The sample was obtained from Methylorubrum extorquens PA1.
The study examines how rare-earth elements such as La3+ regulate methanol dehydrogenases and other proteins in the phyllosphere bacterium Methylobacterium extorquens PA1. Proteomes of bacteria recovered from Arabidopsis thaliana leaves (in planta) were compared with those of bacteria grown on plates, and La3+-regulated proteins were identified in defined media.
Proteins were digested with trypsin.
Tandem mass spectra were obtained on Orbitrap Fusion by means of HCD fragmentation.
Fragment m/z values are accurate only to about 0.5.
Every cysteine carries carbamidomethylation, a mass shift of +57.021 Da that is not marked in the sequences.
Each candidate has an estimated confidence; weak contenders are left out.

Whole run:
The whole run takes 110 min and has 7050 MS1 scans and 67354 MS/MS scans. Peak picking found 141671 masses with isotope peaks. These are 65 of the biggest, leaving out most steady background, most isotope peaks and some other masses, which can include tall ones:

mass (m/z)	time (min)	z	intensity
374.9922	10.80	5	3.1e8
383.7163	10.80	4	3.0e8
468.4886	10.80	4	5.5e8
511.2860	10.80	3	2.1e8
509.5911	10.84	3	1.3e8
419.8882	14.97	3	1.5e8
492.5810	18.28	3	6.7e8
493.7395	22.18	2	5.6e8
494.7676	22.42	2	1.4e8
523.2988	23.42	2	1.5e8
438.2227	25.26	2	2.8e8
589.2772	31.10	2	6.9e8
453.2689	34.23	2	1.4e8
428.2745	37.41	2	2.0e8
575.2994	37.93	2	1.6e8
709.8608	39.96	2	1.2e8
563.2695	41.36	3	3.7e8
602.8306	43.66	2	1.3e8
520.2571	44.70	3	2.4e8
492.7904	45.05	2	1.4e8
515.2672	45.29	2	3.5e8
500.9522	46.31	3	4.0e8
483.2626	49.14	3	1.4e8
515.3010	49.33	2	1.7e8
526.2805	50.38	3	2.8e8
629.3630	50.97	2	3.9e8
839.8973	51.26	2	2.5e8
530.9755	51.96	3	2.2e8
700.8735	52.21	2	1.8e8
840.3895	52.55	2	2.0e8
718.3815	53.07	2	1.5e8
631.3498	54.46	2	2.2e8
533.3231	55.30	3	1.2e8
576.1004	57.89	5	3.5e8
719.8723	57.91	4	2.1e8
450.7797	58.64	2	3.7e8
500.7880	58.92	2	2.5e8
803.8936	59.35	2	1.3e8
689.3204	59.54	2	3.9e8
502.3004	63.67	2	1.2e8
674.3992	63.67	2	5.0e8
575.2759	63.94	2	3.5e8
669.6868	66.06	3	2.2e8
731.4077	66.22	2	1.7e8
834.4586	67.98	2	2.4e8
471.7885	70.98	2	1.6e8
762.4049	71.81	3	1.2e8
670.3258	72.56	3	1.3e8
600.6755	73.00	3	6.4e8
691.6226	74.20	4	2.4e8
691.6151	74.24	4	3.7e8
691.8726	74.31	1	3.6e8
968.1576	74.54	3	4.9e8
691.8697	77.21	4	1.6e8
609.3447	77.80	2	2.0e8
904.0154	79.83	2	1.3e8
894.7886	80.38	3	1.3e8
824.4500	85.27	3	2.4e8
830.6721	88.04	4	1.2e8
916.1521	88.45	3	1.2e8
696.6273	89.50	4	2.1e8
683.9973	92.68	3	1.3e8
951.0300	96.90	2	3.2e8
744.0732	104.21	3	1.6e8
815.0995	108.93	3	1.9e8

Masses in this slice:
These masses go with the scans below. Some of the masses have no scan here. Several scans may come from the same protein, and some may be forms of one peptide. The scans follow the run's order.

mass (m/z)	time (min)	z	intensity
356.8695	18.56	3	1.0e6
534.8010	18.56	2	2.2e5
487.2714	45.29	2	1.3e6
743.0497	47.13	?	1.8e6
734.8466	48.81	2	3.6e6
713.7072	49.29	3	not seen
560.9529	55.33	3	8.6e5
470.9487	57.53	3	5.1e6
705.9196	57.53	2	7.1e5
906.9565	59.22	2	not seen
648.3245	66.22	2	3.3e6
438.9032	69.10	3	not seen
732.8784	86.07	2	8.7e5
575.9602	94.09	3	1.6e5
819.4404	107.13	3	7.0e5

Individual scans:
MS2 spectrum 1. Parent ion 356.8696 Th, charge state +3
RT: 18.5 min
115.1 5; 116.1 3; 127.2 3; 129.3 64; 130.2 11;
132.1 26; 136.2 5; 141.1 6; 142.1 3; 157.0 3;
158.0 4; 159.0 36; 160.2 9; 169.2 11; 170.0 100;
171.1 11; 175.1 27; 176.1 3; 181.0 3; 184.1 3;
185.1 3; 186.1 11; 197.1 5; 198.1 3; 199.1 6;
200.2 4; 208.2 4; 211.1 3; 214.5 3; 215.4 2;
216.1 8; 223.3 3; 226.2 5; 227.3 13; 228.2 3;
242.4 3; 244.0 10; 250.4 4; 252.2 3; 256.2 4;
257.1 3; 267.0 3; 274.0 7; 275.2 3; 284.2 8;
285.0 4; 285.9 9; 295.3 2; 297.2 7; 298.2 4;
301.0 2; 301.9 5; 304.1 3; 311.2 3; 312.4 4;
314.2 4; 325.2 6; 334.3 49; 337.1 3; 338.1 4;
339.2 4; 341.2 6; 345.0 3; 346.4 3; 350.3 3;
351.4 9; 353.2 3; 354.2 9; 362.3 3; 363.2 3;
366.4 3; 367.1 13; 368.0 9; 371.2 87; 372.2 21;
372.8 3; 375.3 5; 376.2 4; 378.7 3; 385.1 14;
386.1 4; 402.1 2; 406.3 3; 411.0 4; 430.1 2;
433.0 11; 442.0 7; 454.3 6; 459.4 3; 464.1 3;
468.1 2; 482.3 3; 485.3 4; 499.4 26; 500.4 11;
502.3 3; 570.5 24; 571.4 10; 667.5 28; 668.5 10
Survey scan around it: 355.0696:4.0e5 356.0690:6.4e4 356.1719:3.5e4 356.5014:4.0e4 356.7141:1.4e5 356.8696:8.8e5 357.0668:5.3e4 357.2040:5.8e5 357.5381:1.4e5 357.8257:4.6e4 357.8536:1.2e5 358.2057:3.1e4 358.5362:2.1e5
Top candidate: WGGTPAKPVR [very high, 99%]
Protein: UDP-3-O-acylglucosamine N-acyltransferase (lpxD, A9W4H0, Methylorubrum extorquens)
Peaks accounted for: 175.1 [y1] | 371.2 [y3] | 499.4 [y4] | 570.5 [y5] | 667.5 [y6] | 334.3 [y6(2+)] | 385.1 [y7(2+)] | 244.0 [b2] | 402.1 [b4] | 354.2 [y3-NH3] | 285.9 [y5(2+) or b6(2+)] | 159.0 [imm. W] | 372.2 [y3 iso1] | 500.4 [y4 iso1] | 571.4 [y5 iso1] | 668.5 [y6 iso1]

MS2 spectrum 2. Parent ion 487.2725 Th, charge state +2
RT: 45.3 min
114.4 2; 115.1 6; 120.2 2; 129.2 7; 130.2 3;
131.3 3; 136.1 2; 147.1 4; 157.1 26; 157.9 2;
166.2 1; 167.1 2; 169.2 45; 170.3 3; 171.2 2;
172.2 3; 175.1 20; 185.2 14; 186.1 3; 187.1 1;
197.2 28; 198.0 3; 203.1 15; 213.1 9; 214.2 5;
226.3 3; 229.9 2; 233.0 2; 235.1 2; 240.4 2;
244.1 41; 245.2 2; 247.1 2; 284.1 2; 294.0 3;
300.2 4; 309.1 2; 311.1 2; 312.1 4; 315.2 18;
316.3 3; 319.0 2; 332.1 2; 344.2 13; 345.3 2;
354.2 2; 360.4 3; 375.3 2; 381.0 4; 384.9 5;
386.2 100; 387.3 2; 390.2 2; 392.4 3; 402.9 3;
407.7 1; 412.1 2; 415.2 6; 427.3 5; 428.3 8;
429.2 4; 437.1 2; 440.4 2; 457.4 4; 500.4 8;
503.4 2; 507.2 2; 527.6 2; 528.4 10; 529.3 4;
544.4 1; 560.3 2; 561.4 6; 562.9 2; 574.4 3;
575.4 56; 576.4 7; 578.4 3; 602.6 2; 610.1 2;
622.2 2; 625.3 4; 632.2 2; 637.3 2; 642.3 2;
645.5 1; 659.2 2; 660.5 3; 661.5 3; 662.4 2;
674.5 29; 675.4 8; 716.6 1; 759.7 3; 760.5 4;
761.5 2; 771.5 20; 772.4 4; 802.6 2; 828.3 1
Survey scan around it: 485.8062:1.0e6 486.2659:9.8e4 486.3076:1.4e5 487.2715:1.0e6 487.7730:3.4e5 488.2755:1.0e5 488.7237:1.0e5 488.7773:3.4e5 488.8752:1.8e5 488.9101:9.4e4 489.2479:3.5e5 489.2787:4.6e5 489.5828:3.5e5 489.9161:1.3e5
Top candidate: SDPVFIAPK [very high, 98%]
Protein: UDP-3-O-acylglucosamine N-acyltransferase (lpxD, A9W4H0, Methylorubrum extorquens)
Peaks accounted for: 147.1 [y1] | 244.1 [y2] | 315.2 [y3] | 428.3 [y4] | 575.4 [y5] | 674.5 [y6] | 771.5 [y7] | 386.2 [y7(2+)] | 203.1 [b2] | 300.2 [b3] | 175.1 [a2] | 576.4 [y5 iso1] | 675.4 [y6 iso1] | 772.4 [y7 iso1]

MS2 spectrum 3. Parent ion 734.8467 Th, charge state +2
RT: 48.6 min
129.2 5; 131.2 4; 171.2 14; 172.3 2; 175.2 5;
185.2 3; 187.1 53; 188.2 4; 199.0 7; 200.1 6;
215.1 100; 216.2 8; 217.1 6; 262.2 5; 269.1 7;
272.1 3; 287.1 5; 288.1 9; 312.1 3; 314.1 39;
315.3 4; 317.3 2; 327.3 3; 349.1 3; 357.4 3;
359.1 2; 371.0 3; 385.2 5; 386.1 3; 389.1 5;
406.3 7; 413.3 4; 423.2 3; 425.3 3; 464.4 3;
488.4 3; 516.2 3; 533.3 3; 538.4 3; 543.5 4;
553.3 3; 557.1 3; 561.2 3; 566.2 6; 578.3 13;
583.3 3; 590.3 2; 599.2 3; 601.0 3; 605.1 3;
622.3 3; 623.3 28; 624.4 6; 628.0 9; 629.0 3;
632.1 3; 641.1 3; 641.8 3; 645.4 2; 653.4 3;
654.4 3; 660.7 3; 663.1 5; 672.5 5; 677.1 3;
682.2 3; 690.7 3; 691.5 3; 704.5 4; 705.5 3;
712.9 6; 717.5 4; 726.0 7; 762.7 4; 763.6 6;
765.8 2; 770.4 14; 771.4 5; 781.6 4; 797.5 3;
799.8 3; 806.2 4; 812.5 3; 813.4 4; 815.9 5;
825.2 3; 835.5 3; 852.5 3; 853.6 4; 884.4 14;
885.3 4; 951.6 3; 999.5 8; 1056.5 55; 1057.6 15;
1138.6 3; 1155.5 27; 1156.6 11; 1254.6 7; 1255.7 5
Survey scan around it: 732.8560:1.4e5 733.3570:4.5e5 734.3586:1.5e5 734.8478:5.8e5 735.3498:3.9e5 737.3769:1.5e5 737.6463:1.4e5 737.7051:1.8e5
Top candidate: TLVVGDNFGCGSSR [very high, 99%]
Protein: 3-isopropylmalate dehydratase small subunit (leuD, A9VZG4, Methylorubrum extorquens)
Peaks accounted for: 175.2 [y1] | 262.2 [y2] | 406.3 [y4] | 566.2 [y5] | 623.3 [y6] | 770.4 [y7] | 884.4 [y8] | 999.5 [y9] | 1056.5 [y10] | 1155.5 [y11] | 578.3 [y11(2+)] | 1254.6 [y12] | 628.0 [y12(2+)] | 215.1 [b2] | 314.1 [b3] | 413.3 [b4] | 187.1 [a2] | 624.4 [y6 iso1] | 771.4 [y7 iso1] | 885.3 [y8 iso1] | 1057.6 [y10 iso1] | 1156.6 [y11 iso1] | 1255.7 [y12 iso1]

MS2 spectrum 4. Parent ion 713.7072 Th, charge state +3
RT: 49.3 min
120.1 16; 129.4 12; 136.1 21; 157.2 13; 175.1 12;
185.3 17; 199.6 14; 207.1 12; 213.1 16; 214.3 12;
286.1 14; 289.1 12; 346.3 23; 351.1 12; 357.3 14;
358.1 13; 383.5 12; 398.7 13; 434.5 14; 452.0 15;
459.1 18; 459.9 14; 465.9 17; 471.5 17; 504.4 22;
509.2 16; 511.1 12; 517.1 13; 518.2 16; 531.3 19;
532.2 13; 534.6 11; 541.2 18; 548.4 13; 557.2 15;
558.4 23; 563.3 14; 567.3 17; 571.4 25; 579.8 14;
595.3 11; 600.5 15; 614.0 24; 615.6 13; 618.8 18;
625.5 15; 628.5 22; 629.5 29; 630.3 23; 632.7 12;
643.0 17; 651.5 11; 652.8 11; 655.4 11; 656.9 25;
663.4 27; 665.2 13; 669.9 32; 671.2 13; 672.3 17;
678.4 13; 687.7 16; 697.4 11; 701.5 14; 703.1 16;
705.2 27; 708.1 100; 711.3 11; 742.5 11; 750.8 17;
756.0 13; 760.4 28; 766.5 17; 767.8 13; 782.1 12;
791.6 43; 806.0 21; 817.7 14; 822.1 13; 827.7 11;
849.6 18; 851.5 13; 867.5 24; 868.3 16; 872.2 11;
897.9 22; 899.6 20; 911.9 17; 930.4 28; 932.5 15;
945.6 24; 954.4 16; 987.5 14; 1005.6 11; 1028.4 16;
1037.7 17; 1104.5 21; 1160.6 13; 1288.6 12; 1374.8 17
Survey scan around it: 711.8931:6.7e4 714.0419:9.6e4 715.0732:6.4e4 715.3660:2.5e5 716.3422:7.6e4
Top candidate: IGRDCSIGAGATLTHALVGNR [very high, 99%]
Protein: UDP-3-O-acylglucosamine N-acyltransferase (lpxD, A9W4H0, Methylorubrum extorquens)
Peaks accounted for: 175.1 [y1] | 289.1 [y2] | 346.3 [y3] | 558.4 [y5] | 629.5 [y6] | 766.5 [y7] | 867.5 [y8] | 669.9 [y14(2+)] | 930.4 [b9] | 465.9 [b9(2+)] | 987.5 [b10] | 687.7 [b14(2+)] | 756.0 [b15(2+)] | 791.6 [b16(2+)] | 157.2 [y1-H2O] | 849.6 [y17(2+) or y8-H2O] | 708.1 [precursor-H2O(3+)]

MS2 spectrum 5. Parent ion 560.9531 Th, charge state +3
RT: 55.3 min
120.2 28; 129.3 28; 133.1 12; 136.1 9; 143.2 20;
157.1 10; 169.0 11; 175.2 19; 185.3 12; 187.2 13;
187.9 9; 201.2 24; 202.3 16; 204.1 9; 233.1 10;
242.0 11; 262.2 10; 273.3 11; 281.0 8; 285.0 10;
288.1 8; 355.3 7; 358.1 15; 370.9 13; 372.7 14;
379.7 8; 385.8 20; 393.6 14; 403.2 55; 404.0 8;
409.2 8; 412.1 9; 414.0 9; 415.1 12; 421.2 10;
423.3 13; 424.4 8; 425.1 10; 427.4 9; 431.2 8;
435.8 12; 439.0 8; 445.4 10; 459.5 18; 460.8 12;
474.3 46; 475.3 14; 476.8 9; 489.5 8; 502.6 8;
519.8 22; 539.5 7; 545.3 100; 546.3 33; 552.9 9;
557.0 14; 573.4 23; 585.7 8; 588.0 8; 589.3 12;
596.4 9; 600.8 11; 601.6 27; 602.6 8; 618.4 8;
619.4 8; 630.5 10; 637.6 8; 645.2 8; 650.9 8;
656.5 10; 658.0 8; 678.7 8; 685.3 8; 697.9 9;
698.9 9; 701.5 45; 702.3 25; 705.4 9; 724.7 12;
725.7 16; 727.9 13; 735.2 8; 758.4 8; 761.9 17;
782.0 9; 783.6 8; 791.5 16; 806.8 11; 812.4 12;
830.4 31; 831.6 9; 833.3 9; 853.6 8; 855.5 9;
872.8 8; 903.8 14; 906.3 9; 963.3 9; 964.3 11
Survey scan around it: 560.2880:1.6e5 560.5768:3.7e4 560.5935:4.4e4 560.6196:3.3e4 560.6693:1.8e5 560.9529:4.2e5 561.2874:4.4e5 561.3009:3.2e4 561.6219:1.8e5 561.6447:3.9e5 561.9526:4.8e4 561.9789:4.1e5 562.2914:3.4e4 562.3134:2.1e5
Top candidate: MEKFTTLEGVAAPMR [very high, 99%]
Protein: 3-isopropylmalate dehydratase small subunit (leuD, A9VZG4, Methylorubrum extorquens)
Peaks accounted for: 175.2 [y1] | 403.2 [y3] | 474.3 [y4] | 545.3 [y5] | 701.5 [y7] | 830.4 [y8] | 573.4 [y11(2+)] | 157.1 [y1-H2O] | 233.1 [a2] | 120.2 [imm. F] | 404.0 [y3 iso1] | 475.3 [y4 iso1] | 546.3 [y5 iso1] | 702.3 [y7 iso1] | 831.6 [y8 iso1]

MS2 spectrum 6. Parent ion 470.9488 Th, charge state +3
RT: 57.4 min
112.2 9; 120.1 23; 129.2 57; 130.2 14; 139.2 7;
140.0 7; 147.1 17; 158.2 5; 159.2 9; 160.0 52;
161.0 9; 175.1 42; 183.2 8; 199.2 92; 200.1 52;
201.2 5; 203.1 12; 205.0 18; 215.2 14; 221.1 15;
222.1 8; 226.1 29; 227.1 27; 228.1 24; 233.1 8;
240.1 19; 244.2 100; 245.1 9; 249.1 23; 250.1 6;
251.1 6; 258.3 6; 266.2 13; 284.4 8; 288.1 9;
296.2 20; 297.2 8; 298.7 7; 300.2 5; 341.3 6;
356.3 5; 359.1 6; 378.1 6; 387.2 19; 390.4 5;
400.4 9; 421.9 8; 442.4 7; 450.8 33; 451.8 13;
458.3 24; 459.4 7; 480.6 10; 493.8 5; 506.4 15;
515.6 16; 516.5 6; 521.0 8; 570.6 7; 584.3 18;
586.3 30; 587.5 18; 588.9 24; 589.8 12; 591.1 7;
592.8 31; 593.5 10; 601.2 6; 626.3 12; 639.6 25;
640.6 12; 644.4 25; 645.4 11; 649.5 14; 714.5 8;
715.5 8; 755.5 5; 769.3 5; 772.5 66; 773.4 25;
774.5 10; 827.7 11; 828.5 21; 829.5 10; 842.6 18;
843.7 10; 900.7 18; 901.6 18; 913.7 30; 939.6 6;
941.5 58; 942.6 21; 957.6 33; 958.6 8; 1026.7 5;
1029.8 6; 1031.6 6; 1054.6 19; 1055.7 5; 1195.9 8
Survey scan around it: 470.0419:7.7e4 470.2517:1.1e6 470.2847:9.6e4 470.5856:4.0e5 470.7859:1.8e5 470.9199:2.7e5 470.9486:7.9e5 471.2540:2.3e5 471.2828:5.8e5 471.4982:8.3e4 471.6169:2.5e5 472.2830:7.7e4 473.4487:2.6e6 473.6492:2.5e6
Top candidate: IINIDTDRIIPK [very high, 99%]
Protein: 3-isopropylmalate dehydratase small subunit (leuD, A9VZG4, Methylorubrum extorquens)
Peaks accounted for: 147.1 [y1] | 244.2 [y2] | 626.3 [y5] | 842.6 [y7] | 421.9 [y7(2+)] | 957.6 [y8] | 592.8 [y10(2+)] | 649.5 [y11(2+)] | 341.3 [b3] | 941.5 [b8] | 1054.6 [b9] | 129.2 [y1-H2O] | 226.1 [y2-H2O] | 199.2 [a2] | 843.7 [y7 iso1] | 942.6 [b8 iso1] | 958.6 [y8 iso1] | 1055.7 [b9 iso1]

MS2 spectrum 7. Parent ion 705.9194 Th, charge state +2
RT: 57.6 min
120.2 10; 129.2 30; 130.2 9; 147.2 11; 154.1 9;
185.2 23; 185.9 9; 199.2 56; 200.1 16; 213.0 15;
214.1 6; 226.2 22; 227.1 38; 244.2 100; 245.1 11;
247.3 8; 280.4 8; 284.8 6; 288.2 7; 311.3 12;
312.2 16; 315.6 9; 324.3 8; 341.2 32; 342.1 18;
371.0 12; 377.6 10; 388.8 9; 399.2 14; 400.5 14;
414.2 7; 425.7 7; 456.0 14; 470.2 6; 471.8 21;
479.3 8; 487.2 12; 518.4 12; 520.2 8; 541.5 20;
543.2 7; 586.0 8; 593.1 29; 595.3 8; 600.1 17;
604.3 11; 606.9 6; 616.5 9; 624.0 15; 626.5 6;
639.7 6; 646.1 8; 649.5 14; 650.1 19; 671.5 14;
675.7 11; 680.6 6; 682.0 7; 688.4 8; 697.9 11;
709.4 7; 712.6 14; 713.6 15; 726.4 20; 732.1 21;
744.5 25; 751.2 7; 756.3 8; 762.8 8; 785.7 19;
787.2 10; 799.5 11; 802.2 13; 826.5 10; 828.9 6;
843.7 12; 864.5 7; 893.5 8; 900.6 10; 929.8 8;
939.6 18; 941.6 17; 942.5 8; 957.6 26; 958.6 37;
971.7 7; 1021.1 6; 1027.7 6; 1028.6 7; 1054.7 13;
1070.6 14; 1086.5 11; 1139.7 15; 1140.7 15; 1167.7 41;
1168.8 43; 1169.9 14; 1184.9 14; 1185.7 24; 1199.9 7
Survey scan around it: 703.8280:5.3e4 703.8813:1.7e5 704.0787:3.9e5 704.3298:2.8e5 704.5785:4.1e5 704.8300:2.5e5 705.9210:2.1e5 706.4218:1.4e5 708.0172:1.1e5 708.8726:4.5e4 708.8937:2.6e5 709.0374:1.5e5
The same neutral mass as scan 6, at another charge and at about the same time. Shared peaks include scan 6's b8, b9, y1, y2, y5, y8, y10(2+) and y11(2+).
Top candidate: IINIDTDRIIPK [very high, 99%]
Protein: 3-isopropylmalate dehydratase small subunit (leuD, A9VZG4, Methylorubrum extorquens)
Peaks accounted for: 147.2 [y1] | 244.2 [y2] | 626.5 [y5] | 957.6 [y8] | 1070.6 [y9] | 1184.9 [y10] | 593.1 [y10(2+)] | 649.5 [y11(2+)] | 227.1 [b2] | 341.2 [b3] | 941.6 [b8] | 1054.7 [b9] | 1167.7 [b10] | 129.2 [y1-H2O] | 226.2 [y2-H2O] | 939.6 [y8-H2O] | 324.3 [b3-NH3] | 199.2 [a2] | 541.5 [a5] | 942.5 [b8 iso1]

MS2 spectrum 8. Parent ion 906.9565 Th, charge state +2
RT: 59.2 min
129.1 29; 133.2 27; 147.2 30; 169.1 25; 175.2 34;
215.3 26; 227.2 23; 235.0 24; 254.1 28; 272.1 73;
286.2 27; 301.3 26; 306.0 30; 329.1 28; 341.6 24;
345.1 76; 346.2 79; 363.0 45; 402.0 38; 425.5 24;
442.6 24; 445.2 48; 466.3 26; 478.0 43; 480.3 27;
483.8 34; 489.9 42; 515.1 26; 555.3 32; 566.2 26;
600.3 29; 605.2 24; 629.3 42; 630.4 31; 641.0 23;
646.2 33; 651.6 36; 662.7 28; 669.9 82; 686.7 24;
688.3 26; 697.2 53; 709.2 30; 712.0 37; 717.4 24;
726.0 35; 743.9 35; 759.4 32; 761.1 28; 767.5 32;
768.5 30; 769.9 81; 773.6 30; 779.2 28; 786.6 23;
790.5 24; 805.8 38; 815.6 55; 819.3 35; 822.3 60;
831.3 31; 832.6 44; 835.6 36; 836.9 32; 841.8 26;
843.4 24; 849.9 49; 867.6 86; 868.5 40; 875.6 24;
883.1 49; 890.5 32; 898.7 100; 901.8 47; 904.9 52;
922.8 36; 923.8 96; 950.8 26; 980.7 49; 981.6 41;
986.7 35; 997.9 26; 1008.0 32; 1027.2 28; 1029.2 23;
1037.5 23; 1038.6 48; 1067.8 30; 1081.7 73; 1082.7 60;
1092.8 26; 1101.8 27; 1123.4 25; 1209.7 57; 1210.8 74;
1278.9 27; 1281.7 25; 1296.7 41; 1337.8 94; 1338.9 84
Relative to scan 4, this peptide measures about 326.20 Da lighter. Recurring here: that scan's y1, y3, y6 and y8.
Top candidate: DCSIGAGATLTHALVGNR [very high, 99%]
Protein: UDP-3-O-acylglucosamine N-acyltransferase (lpxD, A9W4H0, Methylorubrum extorquens)
Peaks accounted for: 175.2 [y1] | 346.2 [y3] | 445.2 [y4] | 629.3 [y6] | 867.6 [y8] | 980.7 [y9] | 1081.7 [y10] | 1209.7 [y12] | 641.0 [y13(2+)] | 1337.8 [y14] | 726.0 [y15(2+)] | 363.0 [b3] | 329.1 [y3-NH3] | 345.1 [b3-H2O] | 515.1 [b5-H2O] | 868.5 [y8 iso1] | 1082.7 [y10 iso1] | 1338.9 [y14 iso1]

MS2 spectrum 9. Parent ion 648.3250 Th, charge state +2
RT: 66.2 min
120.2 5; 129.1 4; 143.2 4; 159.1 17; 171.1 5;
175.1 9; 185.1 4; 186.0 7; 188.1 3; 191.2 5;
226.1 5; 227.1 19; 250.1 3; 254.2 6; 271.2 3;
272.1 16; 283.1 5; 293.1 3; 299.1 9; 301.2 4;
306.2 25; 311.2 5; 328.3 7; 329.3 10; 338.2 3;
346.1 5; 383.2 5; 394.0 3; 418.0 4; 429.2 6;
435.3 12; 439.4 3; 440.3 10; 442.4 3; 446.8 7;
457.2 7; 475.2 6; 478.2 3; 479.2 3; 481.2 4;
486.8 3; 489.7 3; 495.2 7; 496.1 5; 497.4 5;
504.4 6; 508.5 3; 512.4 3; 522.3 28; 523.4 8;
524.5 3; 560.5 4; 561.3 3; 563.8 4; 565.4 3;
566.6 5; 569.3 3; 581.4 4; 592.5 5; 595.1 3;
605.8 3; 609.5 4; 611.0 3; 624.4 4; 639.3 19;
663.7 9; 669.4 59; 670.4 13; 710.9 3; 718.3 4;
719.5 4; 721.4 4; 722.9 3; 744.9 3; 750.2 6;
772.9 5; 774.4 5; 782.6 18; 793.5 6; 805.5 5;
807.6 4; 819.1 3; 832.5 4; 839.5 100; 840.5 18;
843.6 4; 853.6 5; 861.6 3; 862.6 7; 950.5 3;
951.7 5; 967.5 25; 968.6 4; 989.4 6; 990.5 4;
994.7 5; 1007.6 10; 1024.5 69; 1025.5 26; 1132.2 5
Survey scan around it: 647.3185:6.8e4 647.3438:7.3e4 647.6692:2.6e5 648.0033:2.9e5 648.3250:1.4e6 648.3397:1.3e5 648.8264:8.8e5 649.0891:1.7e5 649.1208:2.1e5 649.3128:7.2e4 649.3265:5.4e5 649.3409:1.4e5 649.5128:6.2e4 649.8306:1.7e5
Top candidate: TGLGQGLFSEMR [very high, 99%]
Protein: 3-isopropylmalate dehydratase small subunit (leuD, A9VZG4, Methylorubrum extorquens)
Peaks accounted for: 175.1 [y1] | 306.2 [y2] | 435.3 [y3] | 522.3 [y4] | 669.4 [y5] | 782.6 [y6] | 839.5 [y7] | 967.5 [y8] | 1024.5 [y9] | 159.1 [b2] | 272.1 [b3] | 329.3 [b4] | 457.2 [b5] | 774.4 [b8] | 861.6 [b9] | 950.5 [y8-NH3] | 254.2 [b3-H2O] | 311.2 [b4-H2O] | 439.4 [b5-H2O] | 440.3 [b5-NH3] | 497.4 [b6-NH3] | 301.2 [a4] | 429.2 [a5] | 639.3 [precursor-H2O(2+)] | 523.4 [y4 iso1] | 670.4 [y5 iso1] | 840.5 [y7 iso1] | 968.6 [y8 iso1] | 1025.5 [y9 iso1]

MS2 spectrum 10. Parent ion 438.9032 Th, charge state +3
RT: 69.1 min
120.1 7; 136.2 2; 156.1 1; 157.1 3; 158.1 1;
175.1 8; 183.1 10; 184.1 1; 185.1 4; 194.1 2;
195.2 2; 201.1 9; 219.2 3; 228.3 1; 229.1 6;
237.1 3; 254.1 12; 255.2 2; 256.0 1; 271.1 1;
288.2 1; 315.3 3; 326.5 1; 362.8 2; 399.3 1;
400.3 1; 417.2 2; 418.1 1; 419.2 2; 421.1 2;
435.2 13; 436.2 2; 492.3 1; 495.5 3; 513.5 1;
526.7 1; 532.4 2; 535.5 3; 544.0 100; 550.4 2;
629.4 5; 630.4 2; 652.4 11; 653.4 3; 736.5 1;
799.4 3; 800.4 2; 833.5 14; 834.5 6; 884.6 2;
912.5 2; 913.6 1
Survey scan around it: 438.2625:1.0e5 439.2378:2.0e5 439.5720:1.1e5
Top candidate: IDPRPWDFIR [very high, 99%]
Protein: Glucose-6-phosphate 1-dehydrogenase (zwf, B7KNZ6, Methylorubrum extorquens)
Peaks accounted for: 175.1 [y1] | 435.2 [y3] | 833.5 [y6] | 495.5 [y7(2+)] | 544.0 [y8(2+)] | 229.1 [b2] | 157.1 [y1-H2O] | 201.1 [a2] | 120.1 [imm. F] | 436.2 [y3 iso1] | 834.5 [y6 iso1]

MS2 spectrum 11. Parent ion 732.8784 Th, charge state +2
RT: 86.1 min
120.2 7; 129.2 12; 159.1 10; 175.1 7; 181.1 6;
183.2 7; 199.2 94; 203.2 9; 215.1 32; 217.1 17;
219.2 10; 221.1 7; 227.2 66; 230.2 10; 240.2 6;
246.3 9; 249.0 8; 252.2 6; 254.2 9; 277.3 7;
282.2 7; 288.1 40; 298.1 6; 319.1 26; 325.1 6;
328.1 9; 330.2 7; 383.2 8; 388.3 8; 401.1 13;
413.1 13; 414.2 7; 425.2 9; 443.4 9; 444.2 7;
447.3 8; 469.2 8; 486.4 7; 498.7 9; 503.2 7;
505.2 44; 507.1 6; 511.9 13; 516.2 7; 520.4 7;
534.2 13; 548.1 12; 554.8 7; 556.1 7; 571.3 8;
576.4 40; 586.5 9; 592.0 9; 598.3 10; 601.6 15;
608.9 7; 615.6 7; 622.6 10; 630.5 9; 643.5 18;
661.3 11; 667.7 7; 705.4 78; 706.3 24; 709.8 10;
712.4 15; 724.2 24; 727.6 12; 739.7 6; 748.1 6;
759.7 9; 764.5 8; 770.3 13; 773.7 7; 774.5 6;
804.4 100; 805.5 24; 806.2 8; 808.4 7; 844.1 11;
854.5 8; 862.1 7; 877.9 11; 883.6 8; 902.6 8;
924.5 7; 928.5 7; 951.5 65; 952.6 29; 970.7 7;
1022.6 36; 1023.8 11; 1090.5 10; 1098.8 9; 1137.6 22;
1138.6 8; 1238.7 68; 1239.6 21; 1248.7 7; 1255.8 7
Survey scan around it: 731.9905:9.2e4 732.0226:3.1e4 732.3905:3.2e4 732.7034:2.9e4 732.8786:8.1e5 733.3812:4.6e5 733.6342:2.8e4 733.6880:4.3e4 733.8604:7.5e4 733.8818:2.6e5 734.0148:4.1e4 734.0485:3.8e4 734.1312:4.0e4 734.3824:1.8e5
Top candidate: none found

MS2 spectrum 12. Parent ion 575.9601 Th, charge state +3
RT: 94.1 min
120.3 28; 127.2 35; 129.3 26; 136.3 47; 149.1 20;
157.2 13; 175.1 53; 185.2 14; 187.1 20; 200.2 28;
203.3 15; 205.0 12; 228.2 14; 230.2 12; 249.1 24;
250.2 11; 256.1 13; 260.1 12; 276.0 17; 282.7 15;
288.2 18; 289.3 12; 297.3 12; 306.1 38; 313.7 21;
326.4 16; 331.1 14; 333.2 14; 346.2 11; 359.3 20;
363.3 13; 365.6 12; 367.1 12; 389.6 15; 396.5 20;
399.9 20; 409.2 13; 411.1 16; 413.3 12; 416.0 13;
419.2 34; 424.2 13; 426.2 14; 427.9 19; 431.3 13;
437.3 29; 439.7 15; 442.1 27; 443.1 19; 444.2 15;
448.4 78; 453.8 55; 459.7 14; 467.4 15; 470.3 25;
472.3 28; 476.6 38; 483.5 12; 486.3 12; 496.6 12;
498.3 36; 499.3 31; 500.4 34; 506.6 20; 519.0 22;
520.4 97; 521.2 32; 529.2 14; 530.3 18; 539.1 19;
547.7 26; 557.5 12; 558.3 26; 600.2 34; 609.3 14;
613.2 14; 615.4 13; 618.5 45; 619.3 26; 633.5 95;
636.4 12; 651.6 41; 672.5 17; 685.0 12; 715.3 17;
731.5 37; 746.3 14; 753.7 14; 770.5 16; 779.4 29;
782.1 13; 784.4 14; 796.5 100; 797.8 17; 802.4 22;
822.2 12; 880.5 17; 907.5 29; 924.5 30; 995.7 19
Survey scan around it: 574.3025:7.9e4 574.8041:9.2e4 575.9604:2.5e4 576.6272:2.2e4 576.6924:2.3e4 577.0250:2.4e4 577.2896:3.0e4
Top candidate: AMQTDALAQYLTLMR [very high, 99%]
Protein: ABC transporter substrate-binding protein (KEC54_10440, A0AAX3WK53, Methylorubrum extorquens)
Peaks accounted for: 175.1 [y1] | 306.1 [y2] | 419.2 [y3] | 520.4 [y4] | 633.5 [y5] | 796.5 [y6] | 924.5 [y7] | 995.7 [y8] | 498.3 [y8(2+)] | 203.3 [b2] | 331.1 [b3] | 618.5 [b6] | 731.5 [b7] | 802.4 [b8] | 529.2 [b5-H2O] | 600.2 [b6-H2O] | 136.3 [imm. Y]

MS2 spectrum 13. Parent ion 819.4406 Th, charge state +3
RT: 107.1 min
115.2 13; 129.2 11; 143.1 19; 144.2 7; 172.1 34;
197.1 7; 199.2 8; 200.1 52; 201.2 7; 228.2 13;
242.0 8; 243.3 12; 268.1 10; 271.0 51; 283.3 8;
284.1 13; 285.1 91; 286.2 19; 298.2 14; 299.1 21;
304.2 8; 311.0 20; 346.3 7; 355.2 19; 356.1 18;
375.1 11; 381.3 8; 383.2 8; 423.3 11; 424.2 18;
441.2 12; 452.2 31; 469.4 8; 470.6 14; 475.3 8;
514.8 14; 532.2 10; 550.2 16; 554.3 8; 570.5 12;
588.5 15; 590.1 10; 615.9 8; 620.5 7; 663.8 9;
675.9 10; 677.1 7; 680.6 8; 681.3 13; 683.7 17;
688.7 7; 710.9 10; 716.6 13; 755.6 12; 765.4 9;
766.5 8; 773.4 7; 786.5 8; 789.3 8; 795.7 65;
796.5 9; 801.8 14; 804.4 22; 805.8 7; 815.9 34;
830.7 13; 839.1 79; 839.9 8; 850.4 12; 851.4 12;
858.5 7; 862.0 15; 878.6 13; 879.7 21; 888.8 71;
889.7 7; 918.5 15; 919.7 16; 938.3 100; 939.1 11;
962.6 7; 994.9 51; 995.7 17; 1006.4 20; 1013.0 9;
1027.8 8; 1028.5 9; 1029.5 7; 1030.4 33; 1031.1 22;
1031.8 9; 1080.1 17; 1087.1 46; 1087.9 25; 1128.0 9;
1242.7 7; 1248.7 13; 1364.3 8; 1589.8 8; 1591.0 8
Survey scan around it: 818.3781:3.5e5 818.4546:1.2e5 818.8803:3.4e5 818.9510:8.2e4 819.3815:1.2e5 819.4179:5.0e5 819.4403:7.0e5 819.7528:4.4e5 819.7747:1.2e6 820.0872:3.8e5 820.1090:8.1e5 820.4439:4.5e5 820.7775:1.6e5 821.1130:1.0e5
Top candidate: NGILAIVVSPEDLEKLFQDAER [very high, 99%]
Protein: 3-isopropylmalate dehydratase small subunit (leuD, A9VZG4, Methylorubrum extorquens)
Peaks accounted for: 304.2 [y2] | 375.1 [y3] | 765.4 [y6] | 383.2 [y6(2+)] | 878.6 [y7] | 1006.4 [y8] | 1248.7 [y10] | 1589.8 [y13] | 795.7 [y13(2+)] | 839.1 [y14(2+)] | 888.8 [y15(2+)] | 938.3 [y16(2+)] | 994.9 [y17(2+)] | 1030.4 [y18(2+)] | 172.1 [b2] | 285.1 [b3] | 469.4 [b5] | 681.3 [b7] | 786.5 [y13-H2O(2+)] | 268.1 [b3-NH3] | 381.3 [b4-NH3] | 452.2 [b5-NH3] | 850.4 [b9-NH3] | 441.2 [a5] | 554.3 [a6] | 1591.0 [y13 iso1]

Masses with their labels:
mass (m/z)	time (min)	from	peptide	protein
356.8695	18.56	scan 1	WGGTPAKPVR	lpxD
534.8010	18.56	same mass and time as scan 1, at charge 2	WGGTPAKPVR	lpxD
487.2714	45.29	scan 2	SDPVFIAPK	lpxD
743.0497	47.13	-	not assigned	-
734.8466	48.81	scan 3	TLVVGDNFGCGSSR	leuD
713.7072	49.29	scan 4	IGRDCSIGAGATLTHALVGNR	lpxD
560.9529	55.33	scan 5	MEKFTTLEGVAAPMR	leuD
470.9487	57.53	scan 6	IINIDTDRIIPK	leuD
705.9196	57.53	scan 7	IINIDTDRIIPK	leuD
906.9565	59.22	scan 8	DCSIGAGATLTHALVGNR	lpxD
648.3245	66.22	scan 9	TGLGQGLFSEMR	leuD
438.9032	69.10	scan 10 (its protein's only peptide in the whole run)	IDPRPWDFIR	zwf (rests on one peptide)
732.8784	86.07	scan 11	not assigned	-
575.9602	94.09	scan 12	AMQTDALAQYLTLMR	ABC transporter substrate-binding protein (A0AAX3WK53)
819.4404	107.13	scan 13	NGILAIVVSPEDLEKLFQDAER	leuD

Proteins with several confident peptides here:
- Scans 1, 2, 4 and 8: 4 peptides of UDP-3-O-acylglucosamine N-acyltransferase (lpxD, A9W4H0, Methylorubrum extorquens). These scans cover residues 2-10, 167-187 and 319-328 of its 351 residues.
- Scans 3, 5, 6, 7, 9 and 13: 5 peptides of 3-isopropylmalate dehydratase small subunit (leuD, A9VZG4, Methylorubrum extorquens). These scans cover residues 1-27, 36-47, 70-83 and 114-135 of its 201 residues.